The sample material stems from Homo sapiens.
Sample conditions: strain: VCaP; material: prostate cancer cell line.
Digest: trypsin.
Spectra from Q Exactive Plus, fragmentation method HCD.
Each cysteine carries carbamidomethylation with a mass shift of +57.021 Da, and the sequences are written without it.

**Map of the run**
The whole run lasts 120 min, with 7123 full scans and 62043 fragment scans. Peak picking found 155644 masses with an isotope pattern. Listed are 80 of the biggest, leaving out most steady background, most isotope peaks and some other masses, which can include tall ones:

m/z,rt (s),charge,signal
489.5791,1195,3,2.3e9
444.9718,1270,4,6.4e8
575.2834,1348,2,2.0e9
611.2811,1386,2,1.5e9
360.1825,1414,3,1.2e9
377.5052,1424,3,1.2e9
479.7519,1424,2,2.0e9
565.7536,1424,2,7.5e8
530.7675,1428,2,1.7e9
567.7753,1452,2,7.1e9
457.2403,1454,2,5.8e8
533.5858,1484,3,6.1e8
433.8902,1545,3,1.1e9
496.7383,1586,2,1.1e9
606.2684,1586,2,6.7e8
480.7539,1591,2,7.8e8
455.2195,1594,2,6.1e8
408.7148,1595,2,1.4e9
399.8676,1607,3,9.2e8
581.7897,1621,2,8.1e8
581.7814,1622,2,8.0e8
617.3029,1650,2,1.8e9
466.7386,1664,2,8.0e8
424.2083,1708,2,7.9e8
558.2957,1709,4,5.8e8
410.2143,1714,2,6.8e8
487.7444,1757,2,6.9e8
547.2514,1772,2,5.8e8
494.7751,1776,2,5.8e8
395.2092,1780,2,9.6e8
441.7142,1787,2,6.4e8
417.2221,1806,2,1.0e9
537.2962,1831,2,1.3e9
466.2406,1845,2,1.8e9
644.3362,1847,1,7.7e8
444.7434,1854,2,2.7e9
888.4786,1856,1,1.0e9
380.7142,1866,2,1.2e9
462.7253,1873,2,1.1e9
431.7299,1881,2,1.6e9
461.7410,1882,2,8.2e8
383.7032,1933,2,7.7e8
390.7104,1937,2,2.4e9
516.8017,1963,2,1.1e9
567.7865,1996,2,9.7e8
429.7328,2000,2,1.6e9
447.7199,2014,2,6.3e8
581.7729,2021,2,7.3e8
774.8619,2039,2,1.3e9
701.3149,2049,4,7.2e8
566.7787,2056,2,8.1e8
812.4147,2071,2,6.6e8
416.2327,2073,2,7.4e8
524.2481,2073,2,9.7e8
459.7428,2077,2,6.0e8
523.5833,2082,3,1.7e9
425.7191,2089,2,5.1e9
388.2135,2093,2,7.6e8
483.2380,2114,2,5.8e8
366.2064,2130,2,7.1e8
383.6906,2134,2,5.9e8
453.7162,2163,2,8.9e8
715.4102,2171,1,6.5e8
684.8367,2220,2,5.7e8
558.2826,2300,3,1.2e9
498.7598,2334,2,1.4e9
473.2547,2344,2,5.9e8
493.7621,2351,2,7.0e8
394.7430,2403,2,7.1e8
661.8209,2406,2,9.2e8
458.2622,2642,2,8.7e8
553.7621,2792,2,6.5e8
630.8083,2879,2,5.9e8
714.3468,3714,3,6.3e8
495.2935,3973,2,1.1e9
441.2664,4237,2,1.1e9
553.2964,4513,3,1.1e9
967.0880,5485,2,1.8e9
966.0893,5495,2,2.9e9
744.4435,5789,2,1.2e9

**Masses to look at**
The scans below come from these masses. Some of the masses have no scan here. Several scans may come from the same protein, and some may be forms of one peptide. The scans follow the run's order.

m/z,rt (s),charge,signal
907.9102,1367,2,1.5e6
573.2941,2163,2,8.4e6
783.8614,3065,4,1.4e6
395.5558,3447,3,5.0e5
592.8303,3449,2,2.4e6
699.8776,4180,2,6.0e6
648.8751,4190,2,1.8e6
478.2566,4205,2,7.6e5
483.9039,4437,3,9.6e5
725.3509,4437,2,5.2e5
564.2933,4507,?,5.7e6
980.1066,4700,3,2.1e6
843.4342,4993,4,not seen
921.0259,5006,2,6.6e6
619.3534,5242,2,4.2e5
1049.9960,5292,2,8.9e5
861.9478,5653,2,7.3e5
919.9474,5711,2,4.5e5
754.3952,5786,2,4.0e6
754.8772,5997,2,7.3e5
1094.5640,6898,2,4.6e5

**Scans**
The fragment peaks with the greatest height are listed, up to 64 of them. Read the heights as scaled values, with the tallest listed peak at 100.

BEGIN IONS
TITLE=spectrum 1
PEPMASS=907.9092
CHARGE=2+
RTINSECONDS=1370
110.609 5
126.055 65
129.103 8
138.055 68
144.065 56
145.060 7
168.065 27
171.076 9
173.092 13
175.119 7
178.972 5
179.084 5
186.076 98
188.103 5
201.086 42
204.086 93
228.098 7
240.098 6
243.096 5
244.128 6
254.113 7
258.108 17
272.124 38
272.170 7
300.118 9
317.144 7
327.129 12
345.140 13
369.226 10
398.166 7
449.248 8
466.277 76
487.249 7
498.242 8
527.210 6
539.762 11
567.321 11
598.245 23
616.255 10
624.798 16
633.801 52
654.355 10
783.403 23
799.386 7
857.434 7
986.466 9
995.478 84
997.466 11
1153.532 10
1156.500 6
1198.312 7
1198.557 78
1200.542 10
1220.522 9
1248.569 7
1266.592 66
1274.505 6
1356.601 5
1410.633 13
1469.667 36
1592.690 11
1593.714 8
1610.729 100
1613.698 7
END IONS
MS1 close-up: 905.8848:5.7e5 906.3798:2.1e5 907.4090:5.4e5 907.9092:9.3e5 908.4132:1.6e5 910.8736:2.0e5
Proposed peptides: none found

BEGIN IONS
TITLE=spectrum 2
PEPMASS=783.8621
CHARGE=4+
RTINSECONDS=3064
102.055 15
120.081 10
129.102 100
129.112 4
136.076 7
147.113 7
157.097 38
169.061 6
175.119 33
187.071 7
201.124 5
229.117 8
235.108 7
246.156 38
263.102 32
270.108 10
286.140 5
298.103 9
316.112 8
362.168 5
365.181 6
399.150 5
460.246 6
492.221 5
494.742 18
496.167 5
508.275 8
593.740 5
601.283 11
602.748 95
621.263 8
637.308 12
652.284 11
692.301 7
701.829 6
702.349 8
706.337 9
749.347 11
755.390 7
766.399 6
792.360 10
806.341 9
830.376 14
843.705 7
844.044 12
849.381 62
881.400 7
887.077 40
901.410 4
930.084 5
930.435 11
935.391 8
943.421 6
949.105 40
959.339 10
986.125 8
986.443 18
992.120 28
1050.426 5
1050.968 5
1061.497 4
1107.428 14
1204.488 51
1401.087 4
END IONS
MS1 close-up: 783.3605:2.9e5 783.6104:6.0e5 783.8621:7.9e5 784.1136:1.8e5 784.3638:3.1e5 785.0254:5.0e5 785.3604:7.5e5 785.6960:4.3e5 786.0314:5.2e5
Proposed peptides:
1. GVEGELGNEESLDRNEEGLDRNEEGLDR as its M+2 isotope: 95%
Protein: A-kinase anchor protein 1, mitochondrial (AKAP1, Q92667)
Fragment matches: a2 at 129.102 | y22+++ at 849.381 | y23+++ at 887.077 | y25+++ at 949.105 | b2 at 157.097 | y1 at 175.119 | y26+++ at 992.120 | y8++ at 494.742 | Imm-E at 102.055 | y21+++ at 830.376 | y11++ at 637.308 | y15+++ at 601.283 | y19+++ at 749.347 | y20+++ at 792.360 | y18+++ at 706.337 | int EGE-H2O at 298.103 | int EGE at 316.112 | int VE at 229.117 | int EG at 187.071 | int EG-H2O at 169.061 | y12++ at 701.829 | y4 at 460.246 | y24+++ at 930.084 | b3 at 286.140 | int SL at 201.124 | Imm-R at 129.112 | y15++ at 901.410

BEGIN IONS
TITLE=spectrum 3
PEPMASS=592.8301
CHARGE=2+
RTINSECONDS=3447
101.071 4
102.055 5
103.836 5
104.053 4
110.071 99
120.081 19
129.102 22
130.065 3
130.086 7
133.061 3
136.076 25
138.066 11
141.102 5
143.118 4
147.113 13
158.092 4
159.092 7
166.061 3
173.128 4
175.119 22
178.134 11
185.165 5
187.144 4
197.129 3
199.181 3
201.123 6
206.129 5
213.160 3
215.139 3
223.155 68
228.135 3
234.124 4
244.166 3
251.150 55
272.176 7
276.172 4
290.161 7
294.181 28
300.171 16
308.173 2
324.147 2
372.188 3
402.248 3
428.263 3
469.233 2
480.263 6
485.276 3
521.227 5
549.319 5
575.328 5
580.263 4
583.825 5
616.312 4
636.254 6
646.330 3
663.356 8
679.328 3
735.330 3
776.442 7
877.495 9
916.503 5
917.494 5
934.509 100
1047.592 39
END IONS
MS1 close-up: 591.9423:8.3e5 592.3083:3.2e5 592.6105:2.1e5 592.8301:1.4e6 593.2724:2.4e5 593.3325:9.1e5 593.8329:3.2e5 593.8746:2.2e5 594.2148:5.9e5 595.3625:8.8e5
Proposed peptides:
1. HLGTLNFGGIR: 99%
Protein: V-type proton ATPase 116 kDa subunit a 1 (ATP6V0A1, Q93050)
Fragment matches: y9 at 934.509 | Imm-H at 110.071 | a2 at 223.155 | b2 at 251.150 | y10 at 1047.592 | y1 at 175.119 | Imm-F at 120.081 | y8 at 877.495 | y6 at 663.356 | b3-H2O at 290.161 | y7 at 776.442 | y9-NH3 at 917.494 | y9-H2O at 916.503 | precursor-H2O++ at 583.825 | y5 at 549.319 | y1-NH3 at 158.092 | int TL-CO at 187.144 | y6-NH3 at 646.330 | int TL at 215.139 | y4 at 402.248 | int TL-H2O at 197.129 | int LN at 228.135 | b3 at 308.173
Probably co-isolated: KGADIMYTGTVDCWR/3 at m/z 591.61, with b4 at 372.188 | y3 at 521.227 | b6 at 616.312 | y4 at 636.254

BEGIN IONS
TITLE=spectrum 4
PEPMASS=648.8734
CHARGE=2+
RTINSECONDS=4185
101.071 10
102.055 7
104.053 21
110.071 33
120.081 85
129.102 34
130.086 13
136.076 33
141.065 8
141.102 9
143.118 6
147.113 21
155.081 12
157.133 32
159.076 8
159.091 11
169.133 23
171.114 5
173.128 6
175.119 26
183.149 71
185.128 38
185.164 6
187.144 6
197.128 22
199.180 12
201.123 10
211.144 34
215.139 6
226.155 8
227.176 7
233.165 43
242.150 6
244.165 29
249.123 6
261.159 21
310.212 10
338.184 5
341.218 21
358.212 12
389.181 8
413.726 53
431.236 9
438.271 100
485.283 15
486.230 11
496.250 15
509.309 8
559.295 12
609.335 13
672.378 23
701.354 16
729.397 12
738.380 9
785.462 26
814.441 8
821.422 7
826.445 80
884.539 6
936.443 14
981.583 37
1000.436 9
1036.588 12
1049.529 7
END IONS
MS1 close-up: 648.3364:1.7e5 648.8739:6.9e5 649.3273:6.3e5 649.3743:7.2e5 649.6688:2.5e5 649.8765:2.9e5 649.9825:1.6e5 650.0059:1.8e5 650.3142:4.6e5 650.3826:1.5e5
Proposed peptides:
1. LFPLPGYAPPPK: 99%
Protein: E3 SUMO-protein ligase PIAS2 (PIAS2, O75928)
Fragment matches: y4 at 438.271 | Imm-F at 120.081 | y8 at 826.445 | int PL-CO at 183.149 | y8++ at 413.726 | a2 at 233.165 | y1-H2O at 129.102 | int PL at 211.144 | Imm-Y at 136.076 | y2 at 244.165 | y3 at 341.218 | y1 at 147.113 | b2 at 261.159 | y1-NH3 at 130.086 | y10 at 1036.588 | int PG at 155.081 | b3 at 358.212 | y7 at 729.397 | y5 at 509.309 | int PGYA at 389.181 | y2-H2O at 226.155

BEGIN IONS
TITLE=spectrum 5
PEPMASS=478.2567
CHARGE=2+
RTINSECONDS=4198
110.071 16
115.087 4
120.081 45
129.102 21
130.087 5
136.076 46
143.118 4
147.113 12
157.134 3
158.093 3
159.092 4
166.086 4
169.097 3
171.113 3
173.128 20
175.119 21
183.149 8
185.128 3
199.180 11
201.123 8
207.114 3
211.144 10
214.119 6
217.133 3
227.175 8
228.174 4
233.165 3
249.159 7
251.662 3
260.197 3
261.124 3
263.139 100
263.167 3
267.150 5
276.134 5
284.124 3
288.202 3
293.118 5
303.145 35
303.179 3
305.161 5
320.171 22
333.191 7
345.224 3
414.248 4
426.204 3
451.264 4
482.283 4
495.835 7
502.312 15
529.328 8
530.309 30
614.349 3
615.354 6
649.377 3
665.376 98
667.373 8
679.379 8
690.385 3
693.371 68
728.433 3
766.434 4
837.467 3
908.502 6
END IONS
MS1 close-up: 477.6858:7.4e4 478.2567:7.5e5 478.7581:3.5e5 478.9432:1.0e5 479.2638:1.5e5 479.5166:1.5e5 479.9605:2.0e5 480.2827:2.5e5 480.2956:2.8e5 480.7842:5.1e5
Proposed peptides:
1. YRPLYPF: 85%
2. other: 15%
Protein: Large ribosomal subunit protein uL4m (MRPL4, Q9BYD3)
Fragment matches: y2 at 263.139 | a5 at 665.376 | b5 at 693.371 | Imm-Y at 136.076 | Imm-F at 120.081 | b2-NH3 at 303.145 | b4 at 530.309 | b2 at 320.171 | a4 at 502.312 | int PL at 211.144 | int PL-CO at 183.149 | y1 at 166.086 | int YP at 261.124 | y3 at 426.204

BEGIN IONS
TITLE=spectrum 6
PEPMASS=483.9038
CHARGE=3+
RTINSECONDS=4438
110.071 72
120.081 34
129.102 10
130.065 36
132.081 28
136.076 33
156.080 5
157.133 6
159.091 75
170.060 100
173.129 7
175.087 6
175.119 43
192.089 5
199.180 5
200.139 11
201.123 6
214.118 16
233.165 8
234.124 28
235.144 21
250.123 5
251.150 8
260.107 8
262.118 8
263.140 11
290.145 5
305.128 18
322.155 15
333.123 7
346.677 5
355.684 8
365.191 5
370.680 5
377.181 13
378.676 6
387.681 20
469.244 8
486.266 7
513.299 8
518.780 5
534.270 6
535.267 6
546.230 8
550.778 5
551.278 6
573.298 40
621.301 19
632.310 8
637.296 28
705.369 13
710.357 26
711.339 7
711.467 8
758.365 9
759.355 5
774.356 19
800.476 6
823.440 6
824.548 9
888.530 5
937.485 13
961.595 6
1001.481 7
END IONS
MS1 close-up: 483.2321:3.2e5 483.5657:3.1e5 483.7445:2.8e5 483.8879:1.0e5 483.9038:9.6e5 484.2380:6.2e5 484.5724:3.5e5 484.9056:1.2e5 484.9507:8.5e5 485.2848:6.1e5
Proposed peptides:
1. WYVNLHSLM(+15.99)DR: 99%
Protein: Endonuclease domain-containing 1 protein (ENDOD1, O94919)
Fragment matches: Imm-W at 159.091 | Imm-H at 110.071 | y1 at 175.119 | y5-CH4SO at 573.298 | Imm-Y at 136.076 | y5 at 637.296 | y6-CH4SO at 710.357 | y6++ at 387.681 | y6 at 774.356 | a2 at 322.155 | int YVN at 377.181 | y8-CH4SO at 937.485 | y6-CH4SO++ at 355.684 | b4-NH3 at 546.230 | y10++ at 632.310 | y4-CH4SO at 486.266 | y8 at 1001.481 | y6-H2O++ at 378.676 | y9++ 13C at 551.278 | y7-CH4SO at 823.440 | int NLH at 365.191 | y2 at 290.145 | y9++ at 550.778 | y9-CH4SO++ at 518.780

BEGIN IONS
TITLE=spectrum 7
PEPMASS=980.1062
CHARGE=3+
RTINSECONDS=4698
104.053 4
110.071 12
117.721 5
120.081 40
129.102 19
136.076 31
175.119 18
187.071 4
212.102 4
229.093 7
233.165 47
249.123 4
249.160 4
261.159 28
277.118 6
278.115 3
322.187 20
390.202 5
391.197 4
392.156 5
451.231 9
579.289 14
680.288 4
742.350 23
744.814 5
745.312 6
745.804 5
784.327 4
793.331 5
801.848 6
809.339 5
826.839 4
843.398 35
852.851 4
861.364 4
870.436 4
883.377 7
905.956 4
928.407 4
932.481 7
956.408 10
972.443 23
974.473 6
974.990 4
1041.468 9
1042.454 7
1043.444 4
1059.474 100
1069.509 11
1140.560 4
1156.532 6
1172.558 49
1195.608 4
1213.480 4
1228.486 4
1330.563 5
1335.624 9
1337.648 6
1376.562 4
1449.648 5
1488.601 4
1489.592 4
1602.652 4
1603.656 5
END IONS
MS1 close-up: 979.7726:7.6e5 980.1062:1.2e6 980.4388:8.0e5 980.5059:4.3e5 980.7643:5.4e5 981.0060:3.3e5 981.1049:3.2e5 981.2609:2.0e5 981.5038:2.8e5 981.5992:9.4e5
Proposed peptides:
1. LFEGENEHLSSMNNYLSETYQEFR as its M+1 isotope: 90%
Protein: Ras GTPase-activating-like protein IQGAP2 (IQGAP2, Q13576)
Fragment matches: y8 at 1059.474 | y9 at 1172.558 | a2 at 233.165 | Imm-F at 120.081 | y6 at 843.398 | Imm-Y at 136.076 | b2 at 261.159 | y5 at 742.350 | y7 at 972.443 | y2 at 322.187 | y1 at 175.119 | y4 at 579.289 | Imm-H at 110.071 | b8 at 956.408 | y10 at 1335.624 | y8-H2O at 1041.468 | y3 at 451.231 | y8-NH3 at 1042.454 | b15++ at 883.377 | int NN at 229.093 | b10 at 1156.532 | int FE at 277.118 | b14++ at 801.848 | b3 at 390.202 | y11 at 1449.648 | b14-NH3++ at 793.331 | int NNY at 392.156 | y22-NH3++ at 1330.563 | int NYL at 391.197 | int FE-CO at 249.123 | Imm-M at 104.053 | int EG at 187.071 | int NY at 278.115

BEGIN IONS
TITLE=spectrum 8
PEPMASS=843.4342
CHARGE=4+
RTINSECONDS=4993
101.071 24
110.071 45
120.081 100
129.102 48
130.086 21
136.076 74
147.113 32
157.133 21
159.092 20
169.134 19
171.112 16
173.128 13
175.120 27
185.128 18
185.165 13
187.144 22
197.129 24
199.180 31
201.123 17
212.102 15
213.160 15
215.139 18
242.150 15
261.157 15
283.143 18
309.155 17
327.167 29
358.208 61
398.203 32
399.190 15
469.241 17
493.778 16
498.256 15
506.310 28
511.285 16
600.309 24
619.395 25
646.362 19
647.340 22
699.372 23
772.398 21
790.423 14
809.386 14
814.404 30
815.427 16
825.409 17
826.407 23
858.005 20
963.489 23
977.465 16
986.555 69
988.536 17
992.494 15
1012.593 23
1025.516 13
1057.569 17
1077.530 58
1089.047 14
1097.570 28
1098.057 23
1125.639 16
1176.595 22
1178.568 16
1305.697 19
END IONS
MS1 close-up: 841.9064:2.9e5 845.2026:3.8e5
Proposed peptides:
1. AIIHAINDDNVPGLQHLLGSLSNYDVNQPNK as its M+1 isotope: 45%
2. AIIHAINDDNVPGLQHLLGSLSN(+0.98)YDVNQPNK: 25%
3. AIIHAINDDNVPGLQ(+0.98)HLLGSLSNYDVNQPNK: 10%
4. other: 20%
Protein: Death-associated protein kinase 1 (DAPK1, P53355), if the peptide is right
Fragment matches (first sequence): Imm-Y at 136.076 | y3 at 358.208 | b10 at 1077.530 | y1-H2O at 129.102 | Imm-H at 110.071 | y1 at 147.113 | y7 at 814.404 | b5 at 506.310 | y20++ at 1097.570 | b6 at 619.395 | Imm-Q at 101.071 | y5 at 600.309 | b9 at 963.489 | y6 at 699.372 | b11 at 1176.595 | y1-NH3 at 130.086 | a2 at 157.133 | int PGLQHL at 646.362 | b2 at 185.128 | y4-NH3 at 469.241 | y8 at 977.465 | y7-NH3++ at 399.190 | y2 at 261.157 | y20-NH3++ at 1089.047

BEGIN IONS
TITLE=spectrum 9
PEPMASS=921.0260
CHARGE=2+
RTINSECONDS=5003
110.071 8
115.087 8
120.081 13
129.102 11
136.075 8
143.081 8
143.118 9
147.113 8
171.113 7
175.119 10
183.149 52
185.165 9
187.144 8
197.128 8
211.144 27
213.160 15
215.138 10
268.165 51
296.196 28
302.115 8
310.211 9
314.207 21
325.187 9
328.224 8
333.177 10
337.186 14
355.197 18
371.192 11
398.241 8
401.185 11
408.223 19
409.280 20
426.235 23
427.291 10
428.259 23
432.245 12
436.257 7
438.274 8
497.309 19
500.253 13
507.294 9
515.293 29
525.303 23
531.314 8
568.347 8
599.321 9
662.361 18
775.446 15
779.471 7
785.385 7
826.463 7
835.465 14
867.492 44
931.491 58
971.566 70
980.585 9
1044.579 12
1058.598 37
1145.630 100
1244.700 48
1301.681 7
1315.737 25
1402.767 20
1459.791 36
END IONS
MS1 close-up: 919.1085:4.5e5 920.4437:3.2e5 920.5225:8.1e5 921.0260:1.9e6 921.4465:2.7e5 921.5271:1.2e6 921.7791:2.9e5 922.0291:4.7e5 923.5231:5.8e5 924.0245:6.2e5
Proposed peptides:
1. VLTILEQIPGM(+15.99)VVVADK: 99%
Protein: Putative phospholipase B-like 2 (PLBD2, Q8NHP8)
Fragment matches: y9 at 931.491 | y9-CH4SO at 867.492 | b3-H2O at 296.196 | b3 at 314.207 | b4-H2O at 409.280 | b2 at 213.160 | y4 at 432.245 | y10 at 1044.579 | y1-H2O at 129.102 | y3 at 333.177 | b4 at 427.291 | a2 at 185.165 | y5 at 531.314 | y1 at 147.113 | y12 at 1301.681 | b7-H2O at 779.471
Probably co-isolated: GLPLGSAVSSPVLFSPVGR/2 at m/z 920.52, with b2 at 171.113 | y1 at 175.119 | b3 at 268.165 | y4 at 428.259 | b5 at 438.274 | y5 at 515.293 | b6 at 525.303 | y6 at 662.361 | y7 at 775.446 | y9 at 971.566 | y10 at 1058.598 | y11 at 1145.630 | y12 at 1244.700 | y13 at 1315.737 | y14 at 1402.767 | y15 at 1459.791

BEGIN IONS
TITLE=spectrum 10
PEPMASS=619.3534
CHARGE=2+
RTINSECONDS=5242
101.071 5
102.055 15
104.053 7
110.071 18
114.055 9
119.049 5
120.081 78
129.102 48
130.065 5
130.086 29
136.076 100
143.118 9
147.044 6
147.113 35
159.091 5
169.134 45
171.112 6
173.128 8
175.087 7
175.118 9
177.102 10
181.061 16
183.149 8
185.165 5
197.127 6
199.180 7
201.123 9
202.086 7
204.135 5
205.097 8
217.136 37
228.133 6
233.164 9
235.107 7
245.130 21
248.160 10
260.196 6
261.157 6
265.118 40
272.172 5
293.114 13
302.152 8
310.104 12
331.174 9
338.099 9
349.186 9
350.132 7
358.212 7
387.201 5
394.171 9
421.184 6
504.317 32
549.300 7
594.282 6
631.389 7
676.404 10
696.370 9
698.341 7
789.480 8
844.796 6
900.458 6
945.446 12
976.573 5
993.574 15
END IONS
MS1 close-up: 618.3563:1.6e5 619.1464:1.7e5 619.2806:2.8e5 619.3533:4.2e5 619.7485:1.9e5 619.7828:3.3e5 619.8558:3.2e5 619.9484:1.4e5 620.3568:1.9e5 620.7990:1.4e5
Proposed peptides:
1. LMGFIATPFIK: 99%
Protein: Endonuclease domain-containing 1 protein (ENDOD1, O94919)
Fragment matches: Imm-F at 120.081 | y1-H2O at 129.102 | a2 at 217.136 | y1 at 147.113 | y4 at 504.317 | y1-NH3 at 130.086 | b2 at 245.130 | y9 at 993.574 | y6 at 676.404 | b3 at 302.152 | y7 at 789.480 | int PFI at 358.212 | Imm-M at 104.053 | y2 at 260.196

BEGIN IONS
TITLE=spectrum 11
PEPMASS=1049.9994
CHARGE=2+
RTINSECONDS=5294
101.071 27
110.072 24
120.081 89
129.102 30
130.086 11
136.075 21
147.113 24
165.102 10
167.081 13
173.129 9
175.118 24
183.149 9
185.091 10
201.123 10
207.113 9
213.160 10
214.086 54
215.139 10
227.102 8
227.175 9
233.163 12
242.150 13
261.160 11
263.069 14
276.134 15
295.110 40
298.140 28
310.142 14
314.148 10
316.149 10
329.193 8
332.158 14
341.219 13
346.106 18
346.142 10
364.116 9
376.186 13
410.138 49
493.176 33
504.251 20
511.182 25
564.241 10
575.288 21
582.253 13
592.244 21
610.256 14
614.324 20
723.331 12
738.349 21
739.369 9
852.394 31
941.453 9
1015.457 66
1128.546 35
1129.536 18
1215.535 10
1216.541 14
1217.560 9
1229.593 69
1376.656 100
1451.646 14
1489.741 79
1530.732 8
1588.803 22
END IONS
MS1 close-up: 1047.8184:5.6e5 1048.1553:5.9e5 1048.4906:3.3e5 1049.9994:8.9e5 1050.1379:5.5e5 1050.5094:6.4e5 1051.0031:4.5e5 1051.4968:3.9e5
Proposed peptides:
1. FM(+15.99)DTVIFTLYNYASNQR: 99%
Protein: Ras GTPase-activating-like protein IQGAP2 (IQGAP2, Q13576)
Fragment matches: y11 at 1376.656 | Imm-F at 120.081 | y12 at 1489.741 | y10 at 1229.593 | y8 at 1015.457 | b3 at 410.138 | b2 at 295.110 | y9 at 1128.546 | b4-H2O at 493.176 | y7 at 852.394 | int DTV-H2O at 298.140 | Imm-Q at 101.071 | b4 at 511.182 | y1 at 175.118 | y13 at 1588.803 | Imm-Y at 136.075 | b5-H2O at 592.244 | y5 at 575.288 | y6 at 738.349 | y4 at 504.251 | int M(+15.99)DT-H2O at 346.106 | int M(+15.99)D at 263.069 | b5 at 610.256 | int IF-CO at 233.163 | b6 at 723.331 | int IF at 261.160 | int TV at 201.123 | int VI at 213.160 | int DTV at 316.149 | b3-CH4SO at 346.142 | int TL at 215.139 | int TV-CO at 173.129 | int M(+15.99)DT at 364.116

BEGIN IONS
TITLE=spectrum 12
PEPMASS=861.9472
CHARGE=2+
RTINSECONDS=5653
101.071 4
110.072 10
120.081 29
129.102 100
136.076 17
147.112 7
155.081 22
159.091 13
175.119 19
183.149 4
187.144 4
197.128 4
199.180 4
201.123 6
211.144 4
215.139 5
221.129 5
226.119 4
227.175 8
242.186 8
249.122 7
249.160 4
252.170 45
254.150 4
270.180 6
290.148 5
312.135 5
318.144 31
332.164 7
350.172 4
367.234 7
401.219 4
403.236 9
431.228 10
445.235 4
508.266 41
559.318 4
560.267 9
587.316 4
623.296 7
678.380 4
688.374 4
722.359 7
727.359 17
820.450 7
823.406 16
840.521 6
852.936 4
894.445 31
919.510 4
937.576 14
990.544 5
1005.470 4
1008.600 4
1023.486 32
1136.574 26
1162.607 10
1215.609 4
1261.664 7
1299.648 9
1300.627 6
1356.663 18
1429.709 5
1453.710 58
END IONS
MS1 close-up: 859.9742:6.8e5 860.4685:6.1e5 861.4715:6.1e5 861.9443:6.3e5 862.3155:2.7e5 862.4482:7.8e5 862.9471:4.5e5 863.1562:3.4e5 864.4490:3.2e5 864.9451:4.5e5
Proposed peptides:
1. (+27.99)-LKPGYLEATVDWFR: 85%
2. other: 15%
Protein: Inorganic pyrophosphatase (PPA1, Q15181)
Fragment matches: y12 at 1453.710 | b2-H2O at 252.170 | y3 at 508.266 | y8 at 1023.486 | y7 at 894.445 | int PGY at 318.144 | Imm-F at 120.081 | y9 at 1136.574 | int PG at 155.081 | y1 at 175.119 | y11 at 1356.663 | y12++ at 727.359 | Imm-Y at 136.076 | y6 at 823.406 | Imm-W at 159.091 | int PGYL at 431.228 | y10 at 1299.648 | int PGYLE at 560.267 | a2 at 242.186 | y5 at 722.359 | b3 at 367.234 | y4 at 623.296 | int TV at 201.123 | b2 at 270.180 | b5 at 587.316 | precursor-H2O++ at 852.936 | y8-H2O at 1005.470 | b11 at 1215.609

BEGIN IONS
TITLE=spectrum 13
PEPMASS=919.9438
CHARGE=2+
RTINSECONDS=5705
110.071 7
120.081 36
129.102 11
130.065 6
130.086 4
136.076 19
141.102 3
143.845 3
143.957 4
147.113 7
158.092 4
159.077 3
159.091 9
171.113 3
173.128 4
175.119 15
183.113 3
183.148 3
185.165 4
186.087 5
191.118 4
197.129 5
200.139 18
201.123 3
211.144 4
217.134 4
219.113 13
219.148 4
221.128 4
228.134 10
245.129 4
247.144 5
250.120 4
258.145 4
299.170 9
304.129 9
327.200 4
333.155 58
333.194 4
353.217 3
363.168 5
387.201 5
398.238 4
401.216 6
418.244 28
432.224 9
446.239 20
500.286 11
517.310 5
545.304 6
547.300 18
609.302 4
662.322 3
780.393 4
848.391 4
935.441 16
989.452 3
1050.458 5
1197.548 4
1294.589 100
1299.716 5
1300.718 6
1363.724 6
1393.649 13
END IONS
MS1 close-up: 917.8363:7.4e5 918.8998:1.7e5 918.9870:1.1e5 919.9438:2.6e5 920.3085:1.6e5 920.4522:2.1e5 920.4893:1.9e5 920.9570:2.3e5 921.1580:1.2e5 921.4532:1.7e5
Proposed peptides:
1. FANIVPFDSWDQLMR: 90%
Protein: Tumor necrosis factor receptor superfamily member 10A (TNFRSF10A, O00220)
Fragment matches: y10 at 1294.589 | b3 at 333.155 | Imm-F at 120.081 | a4 at 418.244 | b4 at 446.239 | int NI-CO at 200.139 | y4 at 547.300 | y7 at 935.441 | y1 at 175.119 | b2 at 219.113 | y11 at 1393.649 | int NI at 228.134 | int ANI at 299.170 | Imm-W at 159.091 | b5 at 545.304 | a5 at 517.310 | y8 at 1050.458 | int AN at 186.087 | int VP at 197.129 | int PF-CO at 217.134 | y9 at 1197.548 | int NIV at 327.200 | y6 at 848.391 | y1-NH3 at 158.092 | int PF at 245.129 | int ANIV at 398.238 | a2 at 191.118 | y5 at 662.322

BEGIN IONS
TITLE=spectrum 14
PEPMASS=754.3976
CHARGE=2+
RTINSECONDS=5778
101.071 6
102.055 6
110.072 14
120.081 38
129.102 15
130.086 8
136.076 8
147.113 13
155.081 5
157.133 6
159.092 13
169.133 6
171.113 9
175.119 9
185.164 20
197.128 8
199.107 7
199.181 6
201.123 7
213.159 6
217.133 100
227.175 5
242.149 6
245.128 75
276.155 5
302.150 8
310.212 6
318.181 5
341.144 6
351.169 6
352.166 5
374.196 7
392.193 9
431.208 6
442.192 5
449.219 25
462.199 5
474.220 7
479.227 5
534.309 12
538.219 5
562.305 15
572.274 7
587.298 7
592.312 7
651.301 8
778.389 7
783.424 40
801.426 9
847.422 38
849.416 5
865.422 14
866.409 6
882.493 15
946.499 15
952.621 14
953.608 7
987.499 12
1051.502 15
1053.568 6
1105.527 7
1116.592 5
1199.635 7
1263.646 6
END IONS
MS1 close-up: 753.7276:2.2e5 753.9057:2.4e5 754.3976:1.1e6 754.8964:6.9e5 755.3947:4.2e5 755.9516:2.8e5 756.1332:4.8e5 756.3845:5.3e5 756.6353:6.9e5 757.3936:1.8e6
Proposed peptides:
1. LVPFWSWLQM(+15.99)GK: 90%
Protein: Dolichyl-phosphate beta-glucosyltransferase (ALG5, Q9Y673)
Fragment matches: Imm-F at 120.081 | a2 at 185.164 | y1-H2O at 129.102 | y8 at 1051.502 | y7 at 865.422 | y1 at 147.113 | Imm-W at 159.092 | y8-CH4SO at 987.499 | y7-CH4SO at 801.426 | y1-NH3 at 130.086 | y5 at 592.312 | y6 at 778.389 | y3 at 351.169 | b2 at 213.159 | Imm-Q at 101.071 | b3 at 310.212 | int PFW at 431.208 | y4-NH3 at 462.199 | y4 at 479.227
Probably co-isolated: PFFGIVPVLM(+15.99)DEK/2 at m/z 754.40, with b2 at 245.128 | y2 at 276.155 | b3 at 392.193 | b4 at 449.219 | y4 at 538.219 | b5 at 562.305 | y5 at 651.301 | y7 at 847.422 | y10 at 1116.592

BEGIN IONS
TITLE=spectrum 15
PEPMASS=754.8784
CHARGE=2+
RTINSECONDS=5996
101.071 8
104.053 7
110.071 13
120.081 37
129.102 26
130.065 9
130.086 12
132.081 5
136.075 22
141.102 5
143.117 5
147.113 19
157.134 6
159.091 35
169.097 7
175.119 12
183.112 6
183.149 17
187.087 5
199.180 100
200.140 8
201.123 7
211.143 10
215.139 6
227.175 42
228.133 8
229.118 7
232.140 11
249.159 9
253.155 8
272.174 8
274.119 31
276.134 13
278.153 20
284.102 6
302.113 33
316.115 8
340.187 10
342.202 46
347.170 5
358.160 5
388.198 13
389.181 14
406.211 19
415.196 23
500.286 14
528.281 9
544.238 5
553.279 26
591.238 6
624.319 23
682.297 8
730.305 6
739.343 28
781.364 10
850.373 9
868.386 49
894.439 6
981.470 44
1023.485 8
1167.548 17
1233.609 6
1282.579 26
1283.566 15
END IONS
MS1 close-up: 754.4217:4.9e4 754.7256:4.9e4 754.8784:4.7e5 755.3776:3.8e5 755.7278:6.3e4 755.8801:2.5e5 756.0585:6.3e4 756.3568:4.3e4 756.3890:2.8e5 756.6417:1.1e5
Proposed peptides:
1. LLDWLEDAFQMK: 99%
Protein: Ubiquitin carboxyl-terminal hydrolase 25 (USP25, Q9UHP3)
Fragment matches: a2 at 199.180 | y7 at 868.386 | b3 at 342.202 | y8 at 981.470 | b2 at 227.175 | Imm-F at 120.081 | Imm-W at 159.091 | int DW at 302.113 | int DW-CO at 274.119 | y6 at 739.343 | y10 at 1282.579 | y1-H2O at 129.102 | y4 at 553.279 | y5 at 624.319 | int LDW at 415.196 | y2 at 278.153 | y1 at 147.113 | y3 at 406.211 | y9 at 1167.548 | a4 at 500.286 | y3-NH3 at 389.181 | y3-H2O at 388.198 | int FQ at 276.134 | y1-NH3 at 130.086 | y7-H2O at 850.373 | b4 at 528.281 | Imm-Q at 101.071 | int EDA at 316.115 | int LD-CO at 201.123 | Imm-M at 104.053 | int LD at 229.118 | int DWLE at 544.238 | int LED at 358.160 | int AFQ at 347.170

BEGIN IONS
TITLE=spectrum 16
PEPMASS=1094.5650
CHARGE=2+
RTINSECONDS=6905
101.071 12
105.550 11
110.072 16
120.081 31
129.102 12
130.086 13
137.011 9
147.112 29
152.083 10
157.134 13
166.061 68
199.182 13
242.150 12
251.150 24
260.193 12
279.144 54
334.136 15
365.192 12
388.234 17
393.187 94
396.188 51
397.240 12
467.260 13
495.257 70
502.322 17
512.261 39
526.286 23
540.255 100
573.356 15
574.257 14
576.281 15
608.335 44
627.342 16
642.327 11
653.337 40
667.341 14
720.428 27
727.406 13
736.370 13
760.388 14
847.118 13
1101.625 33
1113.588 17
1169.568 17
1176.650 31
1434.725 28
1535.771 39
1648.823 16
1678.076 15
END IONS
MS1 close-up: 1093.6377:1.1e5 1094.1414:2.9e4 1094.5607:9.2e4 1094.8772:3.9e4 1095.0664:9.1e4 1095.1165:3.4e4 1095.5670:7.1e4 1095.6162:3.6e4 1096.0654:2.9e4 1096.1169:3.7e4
Proposed peptides:
1. (+27.99)-HLNFLTSEQALADFAELIK: 90%
Protein: Lysosomal Pro-X carboxypeptidase (PRCP, P42785)
Fragment matches: b4 at 540.255 | b3 at 393.187 | b1 at 166.061 | b2 at 279.144 | b5 at 653.337 | a4 at 512.261 | y14 at 1535.771 | Imm-F at 120.081 | y1 at 147.112 | y13 at 1434.725 | y6 at 720.428 | a2 at 251.150 | y4 at 502.322 | b10 at 1169.568 | Imm-H at 110.072 | int ADF at 334.136 | y5 at 573.356 | b10-H2O++ at 576.281 | b6-H2O at 736.370 | y1-NH3 at 130.086 | a3 at 365.192 | y2 at 260.193 | y1-H2O at 129.102 | Imm-Q at 101.071

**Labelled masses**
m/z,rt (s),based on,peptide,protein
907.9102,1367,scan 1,no label,-
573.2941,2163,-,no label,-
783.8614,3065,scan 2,GVEGELGNEESLDRNEEGLDRNEEGLDR as its M+2 isotope,AKAP1
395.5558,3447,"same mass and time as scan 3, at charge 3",HLGTLNFGGIR,ATP6V0A1
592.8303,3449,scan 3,HLGTLNFGGIR,ATP6V0A1
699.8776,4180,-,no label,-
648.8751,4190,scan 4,LFPLPGYAPPPK,PIAS2
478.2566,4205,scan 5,YRPLYPF,MRPL4
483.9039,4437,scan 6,WYVNLHSLM(+15.99)DR,ENDOD1
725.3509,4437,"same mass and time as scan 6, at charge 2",WYVNLHSLM(+15.99)DR,ENDOD1
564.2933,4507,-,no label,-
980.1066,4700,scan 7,LFEGENEHLSSMNNYLSETYQEFR as its M+1 isotope,IQGAP2
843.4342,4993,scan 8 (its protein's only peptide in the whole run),AIIHAINDDNVPGLQHLLGSLSNYDVNQPNK as its M+1 isotope (only a guess),"DAPK1, if the peptide is right (rests on one peptide)"
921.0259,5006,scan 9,VLTILEQIPGM(+15.99)VVVADK,PLBD2
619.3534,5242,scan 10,LMGFIATPFIK,ENDOD1
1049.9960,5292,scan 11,FM(+15.99)DTVIFTLYNYASNQR,IQGAP2
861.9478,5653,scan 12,(+27.99)-LKPGYLEATVDWFR,PPA1
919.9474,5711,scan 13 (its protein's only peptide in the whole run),FANIVPFDSWDQLMR,TNFRSF10A (rests on one peptide)
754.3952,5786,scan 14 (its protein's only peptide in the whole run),LVPFWSWLQM(+15.99)GK,ALG5 (rests on one peptide)
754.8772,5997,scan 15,LLDWLEDAFQMK,USP25
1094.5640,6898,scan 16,(+27.99)-HLNFLTSEQALADFAELIK,PRCP

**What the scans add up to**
- Scans 6 and 10: 2 peptides of Endonuclease domain-containing 1 protein (ENDOD1, O94919). These scans cover residues 174-184 and 331-341 of its 500 residues.
- Scans 7 and 11: 2 peptides of Ras GTPase-activating-like protein IQGAP2 (IQGAP2, Q13576). These scans cover residues 914-930 and 1153-1176 of its 1575 residues.